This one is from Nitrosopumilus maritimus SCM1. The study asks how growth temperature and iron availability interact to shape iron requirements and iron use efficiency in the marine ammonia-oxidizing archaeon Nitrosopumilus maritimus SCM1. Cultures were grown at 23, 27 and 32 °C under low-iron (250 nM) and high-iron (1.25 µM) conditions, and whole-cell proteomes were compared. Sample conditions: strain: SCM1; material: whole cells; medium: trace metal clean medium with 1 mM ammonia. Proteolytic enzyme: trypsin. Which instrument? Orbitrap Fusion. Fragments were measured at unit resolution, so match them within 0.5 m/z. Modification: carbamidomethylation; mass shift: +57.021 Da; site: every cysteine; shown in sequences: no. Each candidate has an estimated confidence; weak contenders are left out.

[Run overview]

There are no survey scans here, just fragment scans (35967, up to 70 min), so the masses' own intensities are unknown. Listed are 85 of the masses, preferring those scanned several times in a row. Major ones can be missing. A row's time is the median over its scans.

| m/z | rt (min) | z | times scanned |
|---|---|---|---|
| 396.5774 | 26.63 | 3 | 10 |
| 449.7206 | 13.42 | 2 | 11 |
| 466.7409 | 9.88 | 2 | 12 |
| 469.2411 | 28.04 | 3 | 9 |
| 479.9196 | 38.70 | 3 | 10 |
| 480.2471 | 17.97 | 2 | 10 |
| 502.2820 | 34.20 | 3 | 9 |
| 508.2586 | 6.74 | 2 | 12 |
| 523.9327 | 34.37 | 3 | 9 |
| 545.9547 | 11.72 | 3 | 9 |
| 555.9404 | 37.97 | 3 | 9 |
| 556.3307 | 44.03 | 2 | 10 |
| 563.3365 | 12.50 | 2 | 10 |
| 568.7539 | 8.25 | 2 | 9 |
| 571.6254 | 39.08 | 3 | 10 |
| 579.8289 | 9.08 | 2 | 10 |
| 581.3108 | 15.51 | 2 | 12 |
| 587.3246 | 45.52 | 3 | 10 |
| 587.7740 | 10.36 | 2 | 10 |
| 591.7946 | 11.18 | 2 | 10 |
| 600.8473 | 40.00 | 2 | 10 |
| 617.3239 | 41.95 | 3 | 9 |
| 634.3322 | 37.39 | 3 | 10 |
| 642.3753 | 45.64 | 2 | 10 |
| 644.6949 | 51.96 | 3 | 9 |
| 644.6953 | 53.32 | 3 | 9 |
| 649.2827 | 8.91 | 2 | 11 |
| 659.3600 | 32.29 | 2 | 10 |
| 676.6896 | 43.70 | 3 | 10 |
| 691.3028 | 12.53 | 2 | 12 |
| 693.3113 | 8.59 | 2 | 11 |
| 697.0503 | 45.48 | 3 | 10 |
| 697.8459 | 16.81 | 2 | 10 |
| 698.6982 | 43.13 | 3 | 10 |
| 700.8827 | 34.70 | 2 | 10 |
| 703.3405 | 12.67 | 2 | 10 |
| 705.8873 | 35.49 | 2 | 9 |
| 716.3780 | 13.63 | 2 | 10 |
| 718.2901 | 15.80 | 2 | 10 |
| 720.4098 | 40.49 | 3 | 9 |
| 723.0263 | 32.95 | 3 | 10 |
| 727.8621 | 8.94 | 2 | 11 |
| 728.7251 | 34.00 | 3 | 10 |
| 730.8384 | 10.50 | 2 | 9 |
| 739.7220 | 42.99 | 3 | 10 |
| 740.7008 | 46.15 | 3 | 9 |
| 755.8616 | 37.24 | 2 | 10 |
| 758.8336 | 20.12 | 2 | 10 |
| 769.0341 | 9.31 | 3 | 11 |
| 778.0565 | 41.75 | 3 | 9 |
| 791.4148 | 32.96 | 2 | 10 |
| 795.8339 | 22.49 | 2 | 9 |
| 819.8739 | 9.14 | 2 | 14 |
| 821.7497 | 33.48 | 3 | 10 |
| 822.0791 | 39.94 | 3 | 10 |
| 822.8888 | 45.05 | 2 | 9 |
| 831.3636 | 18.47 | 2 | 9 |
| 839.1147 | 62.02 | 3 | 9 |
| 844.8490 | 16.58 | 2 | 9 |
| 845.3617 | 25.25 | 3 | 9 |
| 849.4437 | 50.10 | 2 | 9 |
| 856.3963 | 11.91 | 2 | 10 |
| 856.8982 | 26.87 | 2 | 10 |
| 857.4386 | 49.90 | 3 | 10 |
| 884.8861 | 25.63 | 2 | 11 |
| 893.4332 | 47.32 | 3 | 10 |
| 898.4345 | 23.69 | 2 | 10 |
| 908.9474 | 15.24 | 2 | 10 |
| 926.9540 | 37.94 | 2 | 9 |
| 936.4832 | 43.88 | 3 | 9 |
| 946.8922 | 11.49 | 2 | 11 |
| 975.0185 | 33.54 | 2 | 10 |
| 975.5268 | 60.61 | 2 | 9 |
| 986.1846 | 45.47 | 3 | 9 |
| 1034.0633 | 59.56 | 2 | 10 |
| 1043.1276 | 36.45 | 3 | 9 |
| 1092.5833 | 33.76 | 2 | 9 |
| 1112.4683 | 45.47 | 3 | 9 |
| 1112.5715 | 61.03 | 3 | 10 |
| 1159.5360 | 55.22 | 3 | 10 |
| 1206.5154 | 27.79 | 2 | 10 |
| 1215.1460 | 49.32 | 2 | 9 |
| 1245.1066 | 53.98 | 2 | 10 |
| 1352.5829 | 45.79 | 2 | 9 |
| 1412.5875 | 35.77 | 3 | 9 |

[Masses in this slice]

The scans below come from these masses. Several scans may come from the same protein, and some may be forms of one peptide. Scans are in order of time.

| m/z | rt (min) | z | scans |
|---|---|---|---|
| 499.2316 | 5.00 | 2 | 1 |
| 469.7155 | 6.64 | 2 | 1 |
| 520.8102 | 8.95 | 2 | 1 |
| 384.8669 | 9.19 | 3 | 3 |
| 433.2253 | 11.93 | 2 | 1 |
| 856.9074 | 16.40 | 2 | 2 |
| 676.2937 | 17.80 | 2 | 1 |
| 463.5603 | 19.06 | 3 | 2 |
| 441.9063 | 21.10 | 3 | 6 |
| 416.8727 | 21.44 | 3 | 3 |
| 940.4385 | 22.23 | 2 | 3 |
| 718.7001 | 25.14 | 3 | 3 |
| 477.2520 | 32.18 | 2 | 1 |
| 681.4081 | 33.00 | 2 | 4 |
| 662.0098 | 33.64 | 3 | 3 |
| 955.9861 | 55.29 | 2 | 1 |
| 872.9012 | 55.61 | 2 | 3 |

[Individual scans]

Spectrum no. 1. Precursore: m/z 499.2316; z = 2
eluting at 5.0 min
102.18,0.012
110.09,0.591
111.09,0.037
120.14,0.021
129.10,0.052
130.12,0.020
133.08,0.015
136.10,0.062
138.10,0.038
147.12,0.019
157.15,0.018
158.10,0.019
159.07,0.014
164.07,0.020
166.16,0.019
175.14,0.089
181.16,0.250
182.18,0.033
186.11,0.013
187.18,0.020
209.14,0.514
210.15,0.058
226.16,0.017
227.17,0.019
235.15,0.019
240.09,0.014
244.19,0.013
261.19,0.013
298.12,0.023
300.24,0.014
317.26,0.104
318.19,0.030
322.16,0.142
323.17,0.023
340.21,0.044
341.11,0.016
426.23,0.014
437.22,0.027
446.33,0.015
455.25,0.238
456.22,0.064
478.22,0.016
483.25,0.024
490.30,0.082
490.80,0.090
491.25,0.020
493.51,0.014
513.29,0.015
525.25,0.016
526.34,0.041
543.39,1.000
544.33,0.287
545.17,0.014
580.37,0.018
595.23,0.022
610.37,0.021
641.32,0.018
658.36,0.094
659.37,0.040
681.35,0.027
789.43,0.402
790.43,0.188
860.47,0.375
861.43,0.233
Fragment ions:
175.14 y1 +R
317.26 y3 +AA
543.39 y5 +PE
658.36 y6 +D
789.43 y7 +M
860.47 y8 +A
209.14 b2 +HA
340.21 b3 +M
455.25 b4 +D
681.35 b6 +PE
526.34 y5-NH3
322.16 b3-H2O
437.22 b4-H2O
181.16 a2
490.30 precursor-H2O++
456.22 b4 isotope
544.33 y5 isotope
659.37 y6 isotope
790.43 y7 isotope
861.43 y8 isotope
Ranking:
- HAMDPEAAR (99%)
From: Radical SAM domain protein (Nmar_0115, A9A154)

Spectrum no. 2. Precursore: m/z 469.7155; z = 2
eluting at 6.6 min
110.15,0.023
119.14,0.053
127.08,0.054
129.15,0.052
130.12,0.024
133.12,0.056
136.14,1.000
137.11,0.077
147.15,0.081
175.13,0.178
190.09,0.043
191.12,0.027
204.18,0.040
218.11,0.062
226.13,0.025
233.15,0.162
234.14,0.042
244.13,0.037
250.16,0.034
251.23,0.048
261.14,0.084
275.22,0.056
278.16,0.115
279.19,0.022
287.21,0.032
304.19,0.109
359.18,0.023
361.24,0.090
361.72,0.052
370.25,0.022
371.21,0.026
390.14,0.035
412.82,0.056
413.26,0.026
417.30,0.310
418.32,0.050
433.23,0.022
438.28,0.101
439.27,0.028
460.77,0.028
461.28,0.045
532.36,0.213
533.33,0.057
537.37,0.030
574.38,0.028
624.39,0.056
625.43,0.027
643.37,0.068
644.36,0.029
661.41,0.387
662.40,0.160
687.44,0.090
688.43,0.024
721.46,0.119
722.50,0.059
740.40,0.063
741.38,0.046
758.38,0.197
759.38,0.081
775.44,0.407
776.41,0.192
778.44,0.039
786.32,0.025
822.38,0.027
Fragment ions:
175.13 y1 +R
304.19 y2 +E
417.30 y3 +L
532.36 y4 +D
661.41 y5 +E
775.44 y6 +N
278.16 b2 +YN
287.21 y2-NH3
643.37 y5-H2O
758.38 y6-NH3
261.14 b2-NH3
390.14 b3-NH3
250.16 a2
418.32 y3 isotope
533.33 y4 isotope
662.40 y5 isotope
759.38 y6-NH3 isotope
776.41 y6 isotope
Ranking:
- YNEDLER (99%)
From: Radical SAM domain protein (Nmar_0115, A9A154)

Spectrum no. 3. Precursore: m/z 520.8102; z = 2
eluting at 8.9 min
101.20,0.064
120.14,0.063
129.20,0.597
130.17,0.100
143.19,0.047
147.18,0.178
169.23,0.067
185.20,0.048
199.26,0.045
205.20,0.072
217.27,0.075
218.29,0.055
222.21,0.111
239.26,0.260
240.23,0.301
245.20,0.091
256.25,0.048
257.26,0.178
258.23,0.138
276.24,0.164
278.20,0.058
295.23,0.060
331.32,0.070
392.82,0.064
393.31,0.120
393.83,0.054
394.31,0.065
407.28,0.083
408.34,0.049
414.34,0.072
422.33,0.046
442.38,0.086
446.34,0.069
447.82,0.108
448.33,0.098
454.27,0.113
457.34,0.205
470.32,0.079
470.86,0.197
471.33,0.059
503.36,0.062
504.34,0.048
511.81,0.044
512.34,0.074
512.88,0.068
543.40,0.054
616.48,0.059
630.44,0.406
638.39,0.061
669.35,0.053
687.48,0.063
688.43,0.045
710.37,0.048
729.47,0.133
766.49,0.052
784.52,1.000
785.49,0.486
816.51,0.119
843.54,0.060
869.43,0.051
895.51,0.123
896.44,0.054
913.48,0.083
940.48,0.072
Fragment ions:
147.18 y1 +K
331.32 y3 +LA
446.34 y4 +D
616.48 y6 +GL
687.48 y7 +A
784.52 y8 +P
392.82 y8++
257.26 b2 +KQ
710.37 b7
129.20 y1-H2O
669.35 y7-H2O
766.49 y8-H2O
895.51 y9-NH3
239.26 b2-H2O
240.23 b2-NH3
407.28 b4-H2O
101.20 a1
454.27 a5
447.82 b9++ or y9-H2O++
785.49 y8 isotope
896.44 y9-NH3 isotope
Ranking:
- KQPAGLDLAK (99%)
From: Radical SAM domain protein (Nmar_0115, A9A154)

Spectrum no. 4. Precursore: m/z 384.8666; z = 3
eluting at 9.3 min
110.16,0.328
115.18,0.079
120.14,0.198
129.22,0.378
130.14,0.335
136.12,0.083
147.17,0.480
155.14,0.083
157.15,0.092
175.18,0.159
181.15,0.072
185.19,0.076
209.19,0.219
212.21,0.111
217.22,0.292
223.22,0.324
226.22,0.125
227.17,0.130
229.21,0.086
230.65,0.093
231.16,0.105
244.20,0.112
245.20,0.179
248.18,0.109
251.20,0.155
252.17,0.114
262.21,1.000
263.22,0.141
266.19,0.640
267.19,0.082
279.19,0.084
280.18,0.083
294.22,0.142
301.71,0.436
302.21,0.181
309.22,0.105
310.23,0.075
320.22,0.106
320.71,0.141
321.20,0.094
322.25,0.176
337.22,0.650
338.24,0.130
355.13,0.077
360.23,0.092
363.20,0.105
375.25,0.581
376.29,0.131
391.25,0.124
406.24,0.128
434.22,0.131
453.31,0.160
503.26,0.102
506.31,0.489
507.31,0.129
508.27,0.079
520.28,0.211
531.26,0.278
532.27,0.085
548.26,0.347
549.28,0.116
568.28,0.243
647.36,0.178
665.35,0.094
Fragment ions:
147.17 y1 +K
262.21 y2 +D
375.25 y3 +I
506.31 y4 +M
266.19 b3 +GAH
337.22 b4 +A
434.22 b5 +P
647.36 b7 +NV
244.20 y2-H2O
245.20 y2-NH3
248.18 b3-H2O
309.22 a4
129.22 b2 or y1-H2O
548.26 b6 or y10++
110.16 immonium H
376.29 y3 isotope
507.31 y4 isotope
Ranking:
- GAHAPNVMIDK (99%)
From: Radical SAM domain protein (Nmar_0115, A9A154)

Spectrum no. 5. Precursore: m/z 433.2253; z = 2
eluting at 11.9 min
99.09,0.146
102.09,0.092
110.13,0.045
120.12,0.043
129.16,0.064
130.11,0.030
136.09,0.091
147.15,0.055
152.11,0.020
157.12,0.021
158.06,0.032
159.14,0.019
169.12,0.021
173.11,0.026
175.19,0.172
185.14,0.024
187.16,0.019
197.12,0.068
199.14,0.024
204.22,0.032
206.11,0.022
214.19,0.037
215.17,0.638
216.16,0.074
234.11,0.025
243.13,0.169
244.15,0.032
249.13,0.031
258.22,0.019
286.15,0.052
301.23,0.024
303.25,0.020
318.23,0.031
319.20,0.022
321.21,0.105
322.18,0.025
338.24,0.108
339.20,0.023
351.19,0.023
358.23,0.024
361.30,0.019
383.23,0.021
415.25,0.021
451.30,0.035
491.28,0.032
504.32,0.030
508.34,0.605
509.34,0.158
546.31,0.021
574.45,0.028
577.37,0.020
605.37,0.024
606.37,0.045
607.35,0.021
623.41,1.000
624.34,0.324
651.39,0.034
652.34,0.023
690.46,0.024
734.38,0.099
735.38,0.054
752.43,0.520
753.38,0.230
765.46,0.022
Fragment ions:
175.19 y1 +R
338.24 y2 +Y
451.30 y3 +L
508.34 y4 +G
623.41 y5 +D
752.43 y6 +E
243.13 b2 +LE
358.23 b3 +D
415.25 b4 +G
157.12 y1-H2O
321.21 y2-NH3
491.28 y4-NH3
605.37 y5-H2O
606.37 y5-NH3
734.38 y6-H2O
215.17 a2
136.09 immonium Y
509.34 y4 isotope
607.35 y5-NH3 isotope
624.34 y5 isotope
753.38 y6 isotope
Ranking:
- LEDGLYR (99%)
From: Radical SAM domain protein (Nmar_0115, A9A154)

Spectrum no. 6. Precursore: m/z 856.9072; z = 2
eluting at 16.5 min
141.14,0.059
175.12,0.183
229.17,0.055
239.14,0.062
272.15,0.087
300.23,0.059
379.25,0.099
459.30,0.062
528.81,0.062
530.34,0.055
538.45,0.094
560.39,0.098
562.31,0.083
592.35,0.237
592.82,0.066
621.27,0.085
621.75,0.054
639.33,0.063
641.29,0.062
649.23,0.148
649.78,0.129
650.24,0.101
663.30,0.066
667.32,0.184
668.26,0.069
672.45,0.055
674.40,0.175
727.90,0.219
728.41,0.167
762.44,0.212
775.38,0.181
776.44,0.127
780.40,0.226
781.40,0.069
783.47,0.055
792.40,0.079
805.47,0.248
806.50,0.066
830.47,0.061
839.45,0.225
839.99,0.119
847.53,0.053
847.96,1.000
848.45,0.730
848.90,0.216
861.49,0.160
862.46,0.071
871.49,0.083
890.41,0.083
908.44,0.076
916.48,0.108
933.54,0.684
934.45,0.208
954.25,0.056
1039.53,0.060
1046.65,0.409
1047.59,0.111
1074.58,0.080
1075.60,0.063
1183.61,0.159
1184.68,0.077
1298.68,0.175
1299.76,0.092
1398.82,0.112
Fragment ions:
175.12 y1 +R
459.30 y4 +NGI
560.39 y5 +T
674.40 y6 +N
805.47 y7 +M
933.54 y8 +Q
1046.65 y9 +I
1183.61 y10 +H
592.35 y10++
1298.68 y11 +D
649.78 y11++
727.90 y13++ +GV
792.40 y14++ +E
530.34 b5
667.32 b6 +H
780.40 b7 +I
908.44 b8 +Q
1039.53 b9 +M
916.48 y8-NH3
783.47 y14-H2O++
649.23 b6-H2O
762.44 b7-H2O
890.41 b8-H2O
639.33 a6
847.96 precursor-H2O++
668.26 b6 isotope
781.40 b7 isotope
806.50 y7 isotope
934.45 y8 isotope
1047.59 y9 isotope
1184.68 y10 isotope
1299.76 y11 isotope
Ranking:
- EEGVDHIQMNTNGIR (99%)
From: Radical SAM domain protein (Nmar_0115, A9A154)

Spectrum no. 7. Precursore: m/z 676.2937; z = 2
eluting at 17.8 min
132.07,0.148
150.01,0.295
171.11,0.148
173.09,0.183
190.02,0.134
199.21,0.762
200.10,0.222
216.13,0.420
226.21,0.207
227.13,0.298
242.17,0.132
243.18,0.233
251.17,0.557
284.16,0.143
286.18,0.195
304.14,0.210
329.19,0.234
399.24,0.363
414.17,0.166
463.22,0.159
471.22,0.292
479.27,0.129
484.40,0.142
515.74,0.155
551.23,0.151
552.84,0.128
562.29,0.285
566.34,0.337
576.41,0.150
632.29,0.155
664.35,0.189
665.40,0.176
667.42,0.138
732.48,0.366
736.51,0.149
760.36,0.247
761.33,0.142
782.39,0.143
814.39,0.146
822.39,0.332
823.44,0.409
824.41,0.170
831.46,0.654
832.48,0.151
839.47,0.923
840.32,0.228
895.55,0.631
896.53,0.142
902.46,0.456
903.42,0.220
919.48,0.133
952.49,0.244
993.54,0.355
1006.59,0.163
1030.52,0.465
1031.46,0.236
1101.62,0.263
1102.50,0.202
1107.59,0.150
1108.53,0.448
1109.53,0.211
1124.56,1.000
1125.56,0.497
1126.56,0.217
Fragment ions:
150.01 y1 +M
251.17 y2 +T
632.29 b5
760.36 b6 +Q
831.46 b7 +A
902.46 b8 +A
1030.52 b9 +Q
1101.62 b10 +A
132.07 y1-H2O
199.21 b2-H2O
814.39 b7-NH3
667.42 precursor-H2O++
761.33 b6 isotope
832.48 b7 isotope
903.42 b8 isotope
1031.46 b9 isotope
1102.50 b10 isotope
Ranking:
- SEMFHQAAQATM (99%)
From: Radical SAM domain protein (Nmar_0115, A9A154)

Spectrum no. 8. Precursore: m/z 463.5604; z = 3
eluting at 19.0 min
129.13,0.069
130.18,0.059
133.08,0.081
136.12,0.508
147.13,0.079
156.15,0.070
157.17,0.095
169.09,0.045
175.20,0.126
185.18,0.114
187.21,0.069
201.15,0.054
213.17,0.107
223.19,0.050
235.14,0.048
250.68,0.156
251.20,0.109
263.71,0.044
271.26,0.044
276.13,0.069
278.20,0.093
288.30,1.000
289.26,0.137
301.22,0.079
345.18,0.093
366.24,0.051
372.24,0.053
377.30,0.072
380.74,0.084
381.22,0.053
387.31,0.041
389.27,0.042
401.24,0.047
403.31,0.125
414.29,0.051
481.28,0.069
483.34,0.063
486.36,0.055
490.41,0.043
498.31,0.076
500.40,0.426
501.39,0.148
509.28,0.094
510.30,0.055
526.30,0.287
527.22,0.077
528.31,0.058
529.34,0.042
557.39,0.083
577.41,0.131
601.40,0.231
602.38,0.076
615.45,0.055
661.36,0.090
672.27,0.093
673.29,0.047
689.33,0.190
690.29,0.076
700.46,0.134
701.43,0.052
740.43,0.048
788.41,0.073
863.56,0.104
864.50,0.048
Fragment ions:
175.20 y1 +R
288.30 y2 +L
403.31 y3 +D
500.40 y4 +P
250.68 y4++
601.40 y5 +T
301.22 y5++
700.46 y6 +V
863.56 y7 +Y
557.39 y9++ +IH
276.13 b2 +CD
389.27 b3 +I
526.30 b4 +H
263.71 b4++
689.33 b5 +Y
345.18 b5++
788.41 b6 +V
157.17 y1-H2O
271.26 y2-NH3
483.34 y4-NH3
133.08 a1
498.31 a4
136.12 immonium Y
501.39 y4 isotope
527.22 b4 isotope
602.38 y5 isotope
690.29 b5 isotope
701.43 y6 isotope
864.50 y7 isotope
Ranking:
- CDIHYVTPDLR (99%)
From: Radical SAM domain protein (Nmar_0115, A9A154)

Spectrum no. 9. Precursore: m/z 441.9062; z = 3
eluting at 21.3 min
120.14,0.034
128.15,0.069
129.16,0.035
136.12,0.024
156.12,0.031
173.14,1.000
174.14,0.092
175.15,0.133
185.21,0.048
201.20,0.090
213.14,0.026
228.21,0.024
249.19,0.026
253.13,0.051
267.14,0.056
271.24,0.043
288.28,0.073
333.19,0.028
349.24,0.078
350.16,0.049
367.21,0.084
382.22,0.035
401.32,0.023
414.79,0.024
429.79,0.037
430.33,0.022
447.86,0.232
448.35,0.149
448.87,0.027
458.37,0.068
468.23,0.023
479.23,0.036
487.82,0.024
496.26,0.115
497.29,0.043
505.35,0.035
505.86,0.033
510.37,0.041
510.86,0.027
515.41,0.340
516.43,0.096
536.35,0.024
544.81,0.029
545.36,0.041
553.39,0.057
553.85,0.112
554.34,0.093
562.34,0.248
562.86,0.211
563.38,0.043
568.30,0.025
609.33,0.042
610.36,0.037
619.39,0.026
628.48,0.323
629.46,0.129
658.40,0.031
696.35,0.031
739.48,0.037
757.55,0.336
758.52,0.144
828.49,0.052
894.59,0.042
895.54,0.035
Fragment ions:
175.15 y1 +R
288.28 y2 +I
401.32 y3 +I
458.37 y4 +G
515.41 y5 +G
628.48 y6 +L
757.55 y7 +E
894.59 y8 +H
447.86 y8++
505.35 y9++ +D
562.34 y10++ +N
201.20 b2 +SI
430.33 b4 +ND
696.35 b6 +HE
271.24 y2-NH3
496.26 y9-H2O++
173.14 a2
516.43 y5 isotope
629.46 y6 isotope
758.52 y7 isotope
Ranking:
- SINDHELGGIIR (99%)
From: Radical SAM domain protein (Nmar_0115, A9A154)

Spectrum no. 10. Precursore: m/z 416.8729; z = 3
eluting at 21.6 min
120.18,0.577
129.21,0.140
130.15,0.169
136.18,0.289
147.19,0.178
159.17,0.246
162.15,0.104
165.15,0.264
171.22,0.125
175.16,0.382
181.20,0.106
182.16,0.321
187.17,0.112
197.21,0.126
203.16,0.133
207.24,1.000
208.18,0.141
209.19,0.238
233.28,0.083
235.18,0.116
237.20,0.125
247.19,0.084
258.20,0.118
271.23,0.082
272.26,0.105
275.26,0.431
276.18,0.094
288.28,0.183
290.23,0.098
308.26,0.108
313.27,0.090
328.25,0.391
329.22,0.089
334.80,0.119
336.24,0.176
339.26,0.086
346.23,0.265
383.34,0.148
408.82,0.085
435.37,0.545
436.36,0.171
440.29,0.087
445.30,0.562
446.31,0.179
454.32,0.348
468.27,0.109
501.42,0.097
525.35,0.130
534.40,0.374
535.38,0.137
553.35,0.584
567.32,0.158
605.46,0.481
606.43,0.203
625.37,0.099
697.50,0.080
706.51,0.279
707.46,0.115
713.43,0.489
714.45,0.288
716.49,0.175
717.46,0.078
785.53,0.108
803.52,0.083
Fragment ions:
147.19 y1 +K
383.34 y3 +HV
713.43 y6 +GSW
235.18 b2 +SF
207.24 a2
120.18 immonium F
159.17 immonium W
714.45 y6 isotope
Ranking:
- SFDSVGSWHVK (98%)
From: Radical SAM domain protein (Nmar_0115, A9A154)

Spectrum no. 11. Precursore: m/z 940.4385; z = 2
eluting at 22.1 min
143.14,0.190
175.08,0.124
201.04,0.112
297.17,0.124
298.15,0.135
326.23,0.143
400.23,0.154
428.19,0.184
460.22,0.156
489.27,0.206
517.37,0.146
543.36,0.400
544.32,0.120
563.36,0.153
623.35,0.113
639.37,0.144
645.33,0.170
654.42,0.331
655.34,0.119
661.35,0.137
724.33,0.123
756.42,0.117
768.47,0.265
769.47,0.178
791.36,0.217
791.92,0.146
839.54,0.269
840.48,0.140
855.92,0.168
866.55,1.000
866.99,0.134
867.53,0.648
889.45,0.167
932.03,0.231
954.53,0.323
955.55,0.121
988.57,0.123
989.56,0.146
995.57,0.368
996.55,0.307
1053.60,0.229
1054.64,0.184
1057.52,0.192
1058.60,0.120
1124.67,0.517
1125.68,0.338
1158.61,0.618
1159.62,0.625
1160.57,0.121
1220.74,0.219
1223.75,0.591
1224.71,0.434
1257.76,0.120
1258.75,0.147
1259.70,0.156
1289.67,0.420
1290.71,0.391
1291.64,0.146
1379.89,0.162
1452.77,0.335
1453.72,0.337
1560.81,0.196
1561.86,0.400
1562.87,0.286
Fragment ions:
175.08 y1 +R
517.37 y4 +TQI
654.42 y5 +H
769.47 y6 +D
866.55 y7 +P
995.57 y8 +E
1158.61 y9 +Y
1289.67 y10 +M
645.33 y10++
1452.77 y11 +Y
428.19 b5
489.27 y8-H2O++
143.14 a2
400.23 a5
563.36 a6
655.34 y5 isotope
1290.71 y10 isotope
1453.72 y11 isotope
Ranking:
- GLEGAYMYEPDHTQIR (99%)
From: Radical SAM domain protein (Nmar_0115, A9A154)

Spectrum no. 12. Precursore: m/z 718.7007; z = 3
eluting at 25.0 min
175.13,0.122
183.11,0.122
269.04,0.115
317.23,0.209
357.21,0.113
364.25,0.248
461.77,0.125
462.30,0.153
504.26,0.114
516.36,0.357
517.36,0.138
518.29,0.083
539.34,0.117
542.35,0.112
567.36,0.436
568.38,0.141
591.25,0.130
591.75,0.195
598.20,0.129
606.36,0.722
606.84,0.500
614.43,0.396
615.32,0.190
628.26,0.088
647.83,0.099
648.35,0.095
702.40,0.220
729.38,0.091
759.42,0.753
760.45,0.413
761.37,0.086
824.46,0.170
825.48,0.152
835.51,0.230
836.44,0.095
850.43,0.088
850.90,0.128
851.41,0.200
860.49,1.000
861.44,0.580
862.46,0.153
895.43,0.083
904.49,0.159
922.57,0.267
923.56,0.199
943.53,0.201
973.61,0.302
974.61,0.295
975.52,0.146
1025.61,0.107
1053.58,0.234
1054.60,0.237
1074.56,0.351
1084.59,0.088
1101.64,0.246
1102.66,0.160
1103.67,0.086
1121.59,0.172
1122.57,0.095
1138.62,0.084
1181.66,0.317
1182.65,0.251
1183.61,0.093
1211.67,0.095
Fragment ions:
175.13 y1 +R
516.36 y4 +PML
702.40 y6 +GE
759.42 y7 +G
860.49 y8 +T
973.61 y9 +I
1101.64 y10 +Q
850.90 y16++
357.21 b3 +AER
567.36 b5 +PI
835.51 b8 +PGN
922.57 b9 +S
461.77 b9++
1053.58 b10 +M
1181.66 b11 +Q
591.25 b11++
647.83 b12++ +I
1084.59 y10-NH3
183.11 b2-H2O
904.49 b9-H2O
517.36 y4 isotope
568.38 b5 isotope
760.45 y7 isotope
836.44 b8 isotope
861.44 y8 isotope
923.56 b9 isotope
1102.66 y10 isotope
1182.65 b11 isotope
Ranking:
- AERPIPGNSMQITGGEPMLR (99%)
From: Radical SAM domain protein (Nmar_0115, A9A154)

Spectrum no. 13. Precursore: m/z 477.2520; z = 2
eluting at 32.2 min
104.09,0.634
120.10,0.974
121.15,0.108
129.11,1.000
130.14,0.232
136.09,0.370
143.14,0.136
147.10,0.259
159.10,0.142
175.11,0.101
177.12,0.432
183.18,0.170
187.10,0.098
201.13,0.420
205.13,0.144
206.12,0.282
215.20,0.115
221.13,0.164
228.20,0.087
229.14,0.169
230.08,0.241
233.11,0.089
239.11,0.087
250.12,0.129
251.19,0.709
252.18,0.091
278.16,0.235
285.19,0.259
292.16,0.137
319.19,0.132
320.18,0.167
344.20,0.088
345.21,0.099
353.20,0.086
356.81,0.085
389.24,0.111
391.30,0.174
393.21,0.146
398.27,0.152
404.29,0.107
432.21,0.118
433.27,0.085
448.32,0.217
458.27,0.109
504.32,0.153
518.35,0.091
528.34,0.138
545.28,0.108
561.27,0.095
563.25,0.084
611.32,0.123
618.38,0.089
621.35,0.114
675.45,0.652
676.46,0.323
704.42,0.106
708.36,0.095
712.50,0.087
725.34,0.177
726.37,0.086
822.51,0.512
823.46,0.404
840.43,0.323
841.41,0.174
Fragment ions:
147.10 y1 +K
278.16 y2 +M
391.30 y3 +L
504.32 y4 +I
618.38 y5 +N
675.45 y6 +G
822.51 y7 +F
563.25 b5
129.11 y1-H2O
432.21 b4-H2O
545.28 b5-H2O
251.19 a2
120.10 immonium F
Ranking:
- MFGNILMK (99%)
From: Radical SAM domain protein (Nmar_0115, A9A154)

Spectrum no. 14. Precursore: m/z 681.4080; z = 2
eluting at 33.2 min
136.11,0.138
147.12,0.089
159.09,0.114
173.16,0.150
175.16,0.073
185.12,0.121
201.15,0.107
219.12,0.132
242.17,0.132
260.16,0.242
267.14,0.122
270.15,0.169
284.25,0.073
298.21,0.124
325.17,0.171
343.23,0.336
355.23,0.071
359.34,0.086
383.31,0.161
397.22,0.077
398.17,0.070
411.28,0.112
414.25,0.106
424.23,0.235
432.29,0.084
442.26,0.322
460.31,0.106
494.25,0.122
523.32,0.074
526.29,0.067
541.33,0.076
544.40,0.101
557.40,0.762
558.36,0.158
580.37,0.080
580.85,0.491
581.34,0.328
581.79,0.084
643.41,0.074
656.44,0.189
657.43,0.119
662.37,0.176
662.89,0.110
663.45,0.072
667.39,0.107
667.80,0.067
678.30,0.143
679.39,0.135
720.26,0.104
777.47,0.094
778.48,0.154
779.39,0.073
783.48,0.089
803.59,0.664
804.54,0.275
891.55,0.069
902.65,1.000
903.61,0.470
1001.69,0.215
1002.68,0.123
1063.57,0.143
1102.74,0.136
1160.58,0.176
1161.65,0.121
Fragment ions:
147.12 y1 +K
359.34 y3 +VI
557.40 y5 +PT
656.44 y6 +V
803.59 y7 +F
902.65 y8 +V
1001.69 y9 +V
1102.74 y10 +T
159.09 b2 +TG
242.17 b3-H2O
343.23 b4-H2O
442.26 b5-H2O
541.33 b6-H2O
432.29 a5
777.47 a8
260.16 b3 or y2
460.31 b5 or y4
558.36 y5 isotope
804.54 y7 isotope
903.61 y8 isotope
1002.68 y9 isotope
Ranking:
- TGTTVVFVPTVIK (99%)
From: Radical SAM domain protein (Nmar_0115, A9A154)

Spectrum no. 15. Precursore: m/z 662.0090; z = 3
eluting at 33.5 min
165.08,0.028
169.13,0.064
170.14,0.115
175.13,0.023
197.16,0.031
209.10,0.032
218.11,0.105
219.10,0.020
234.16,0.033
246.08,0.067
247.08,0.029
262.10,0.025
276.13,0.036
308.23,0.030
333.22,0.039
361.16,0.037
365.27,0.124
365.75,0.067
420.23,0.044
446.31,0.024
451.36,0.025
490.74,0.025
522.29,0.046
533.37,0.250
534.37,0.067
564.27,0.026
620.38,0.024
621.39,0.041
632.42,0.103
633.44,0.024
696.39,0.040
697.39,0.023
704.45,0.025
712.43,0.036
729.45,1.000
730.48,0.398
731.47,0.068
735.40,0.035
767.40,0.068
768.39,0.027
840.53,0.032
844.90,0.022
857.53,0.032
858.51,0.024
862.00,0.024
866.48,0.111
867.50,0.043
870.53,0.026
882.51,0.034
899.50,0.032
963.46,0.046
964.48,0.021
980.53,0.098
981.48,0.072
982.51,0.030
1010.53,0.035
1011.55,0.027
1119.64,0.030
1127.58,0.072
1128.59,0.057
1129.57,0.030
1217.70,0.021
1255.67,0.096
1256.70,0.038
Fragment ions:
175.13 y1 +R
446.31 y4 +LTG
533.37 y5 +S
632.42 y6 +V
729.45 y7 +P
365.27 y7++
857.53 y8 +Q
1217.70 y11 +VNF
246.08 b2 +NM
361.16 b3 +D
696.39 b6 +VVH
767.40 b7 +A
866.48 b8 +V
980.53 b9 +N
490.74 b9++
1127.58 b10 +F
1255.67 b11 +Q
712.43 y7-NH3
840.53 y8-NH3
963.46 b9-NH3
218.11 a2
534.37 y5 isotope
633.44 y6 isotope
697.39 b6 isotope
730.48 y7 isotope
768.39 b7 isotope
867.50 b8 isotope
964.48 b9-NH3 isotope
981.48 b9 isotope
1128.59 b10 isotope
1256.70 b11 isotope
Ranking:
- NMDVVHAVNFQPVSLTGR (99%)
From: Radical SAM domain protein (Nmar_0115, A9A154)

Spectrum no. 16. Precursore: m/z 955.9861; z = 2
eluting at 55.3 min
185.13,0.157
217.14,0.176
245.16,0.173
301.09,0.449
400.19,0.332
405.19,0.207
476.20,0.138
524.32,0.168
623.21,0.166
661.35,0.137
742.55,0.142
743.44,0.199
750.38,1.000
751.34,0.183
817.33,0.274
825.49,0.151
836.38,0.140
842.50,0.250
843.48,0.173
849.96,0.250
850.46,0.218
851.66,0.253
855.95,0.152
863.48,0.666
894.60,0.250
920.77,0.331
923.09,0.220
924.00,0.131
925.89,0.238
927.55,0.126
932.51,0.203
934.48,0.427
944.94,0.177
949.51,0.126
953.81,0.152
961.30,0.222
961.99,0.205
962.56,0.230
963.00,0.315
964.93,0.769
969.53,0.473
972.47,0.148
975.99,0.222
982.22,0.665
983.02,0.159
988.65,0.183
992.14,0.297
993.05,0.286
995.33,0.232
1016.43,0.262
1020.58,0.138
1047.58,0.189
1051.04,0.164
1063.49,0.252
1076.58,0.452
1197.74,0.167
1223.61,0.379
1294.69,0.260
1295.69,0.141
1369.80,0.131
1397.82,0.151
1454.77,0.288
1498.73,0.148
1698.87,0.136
Fragment ions:
524.32 y3 +WYR
750.38 y5 +PE
863.48 y6 +I
962.56 y7 +V
1076.58 y8 +N
1223.61 y9 +F
1294.69 y10 +A
1454.77 y11 +C
1698.87 y13 +PF
849.96 y13++
949.51 b8
932.51 b8-NH3
1369.80 b12-H2O
185.13 a2
1020.58 a9
751.34 y5 isotope
1295.69 y10 isotope
Ranking:
- IVPFCAFNVIPEWYR (99%)
From: Radical SAM domain protein (Nmar_0115, A9A154)

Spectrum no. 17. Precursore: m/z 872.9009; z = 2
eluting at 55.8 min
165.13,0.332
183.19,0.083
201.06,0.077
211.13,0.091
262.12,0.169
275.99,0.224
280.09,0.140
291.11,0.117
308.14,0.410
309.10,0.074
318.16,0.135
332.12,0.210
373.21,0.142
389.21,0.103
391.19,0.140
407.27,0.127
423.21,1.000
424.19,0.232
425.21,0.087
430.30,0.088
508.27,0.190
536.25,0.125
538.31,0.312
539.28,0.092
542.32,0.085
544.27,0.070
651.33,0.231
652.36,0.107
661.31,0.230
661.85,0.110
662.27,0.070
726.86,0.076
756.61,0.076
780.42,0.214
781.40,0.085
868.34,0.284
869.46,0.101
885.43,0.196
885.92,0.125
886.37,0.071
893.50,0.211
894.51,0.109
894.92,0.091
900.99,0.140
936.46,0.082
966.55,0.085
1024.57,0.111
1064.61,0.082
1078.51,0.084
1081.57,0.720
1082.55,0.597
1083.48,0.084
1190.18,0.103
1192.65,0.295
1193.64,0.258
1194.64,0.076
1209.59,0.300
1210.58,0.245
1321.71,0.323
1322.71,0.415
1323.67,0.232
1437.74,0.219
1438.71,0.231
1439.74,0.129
Fragment ions:
262.12 y2 +DK
391.19 y3 +E
538.31 y4 +F
651.33 y5 +L
780.42 y6 +E
893.50 y7 +L
1024.57 y8 +M
1081.57 y9 +G
1209.59 y10 +Q
1322.71 y11 +I
661.85 y11++
1437.74 y12 +D
308.14 b2 +FC
423.21 b3 +D
536.25 b4 +I
373.21 y3-H2O
280.09 a2
508.27 a4
424.19 b3 isotope
539.28 y4 isotope
652.36 y5 isotope
781.40 y6 isotope
894.51 y7 isotope
1082.55 y9 isotope
1210.58 y10 isotope
1323.67 y11 isotope
1438.71 y12 isotope
Ranking:
- FCDIQGMLELFEDK (99%)
From: Radical SAM domain protein (Nmar_0115, A9A154)

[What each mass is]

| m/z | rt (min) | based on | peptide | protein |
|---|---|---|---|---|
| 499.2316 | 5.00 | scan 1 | HAMDPEAAR | Radical SAM domain protein (A9A154) |
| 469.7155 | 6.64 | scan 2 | YNEDLER | Radical SAM domain protein (A9A154) |
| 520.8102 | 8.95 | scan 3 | KQPAGLDLAK | Radical SAM domain protein (A9A154) |
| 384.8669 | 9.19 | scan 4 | GAHAPNVMIDK | Radical SAM domain protein (A9A154) |
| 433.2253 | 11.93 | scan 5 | LEDGLYR | Radical SAM domain protein (A9A154) |
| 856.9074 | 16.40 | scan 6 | EEGVDHIQMNTNGIR | Radical SAM domain protein (A9A154) |
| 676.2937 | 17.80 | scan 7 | SEMFHQAAQATM | Radical SAM domain protein (A9A154) |
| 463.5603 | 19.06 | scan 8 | CDIHYVTPDLR | Radical SAM domain protein (A9A154) |
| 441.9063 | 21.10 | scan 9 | SINDHELGGIIR | Radical SAM domain protein (A9A154) |
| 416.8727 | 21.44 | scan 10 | SFDSVGSWHVK | Radical SAM domain protein (A9A154) |
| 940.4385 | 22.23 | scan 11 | GLEGAYMYEPDHTQIR | Radical SAM domain protein (A9A154) |
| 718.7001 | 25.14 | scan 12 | AERPIPGNSMQITGGEPMLR | Radical SAM domain protein (A9A154) |
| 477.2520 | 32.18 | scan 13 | MFGNILMK | Radical SAM domain protein (A9A154) |
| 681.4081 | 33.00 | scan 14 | TGTTVVFVPTVIK | Radical SAM domain protein (A9A154) |
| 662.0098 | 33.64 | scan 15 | NMDVVHAVNFQPVSLTGR | Radical SAM domain protein (A9A154) |
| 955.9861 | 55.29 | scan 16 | IVPFCAFNVIPEWYR | Radical SAM domain protein (A9A154) |
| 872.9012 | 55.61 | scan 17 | FCDIQGMLELFEDK | Radical SAM domain protein (A9A154) |

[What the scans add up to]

- Scans 1, 2, 3, 4, 5, 6, 7, 8, 9, 10, 11, 12, 13, 14, 15, 16 and 17: 17 peptides of Radical SAM domain protein (Nmar_0115, A9A154). These scans cover residues 85-95, 137-152, 160-179, 191-214, 253-277, 282-299, 383-396, 425-442, 444-454, 467-473, 477-502, 524-530 and 548-559 of its 559 residues.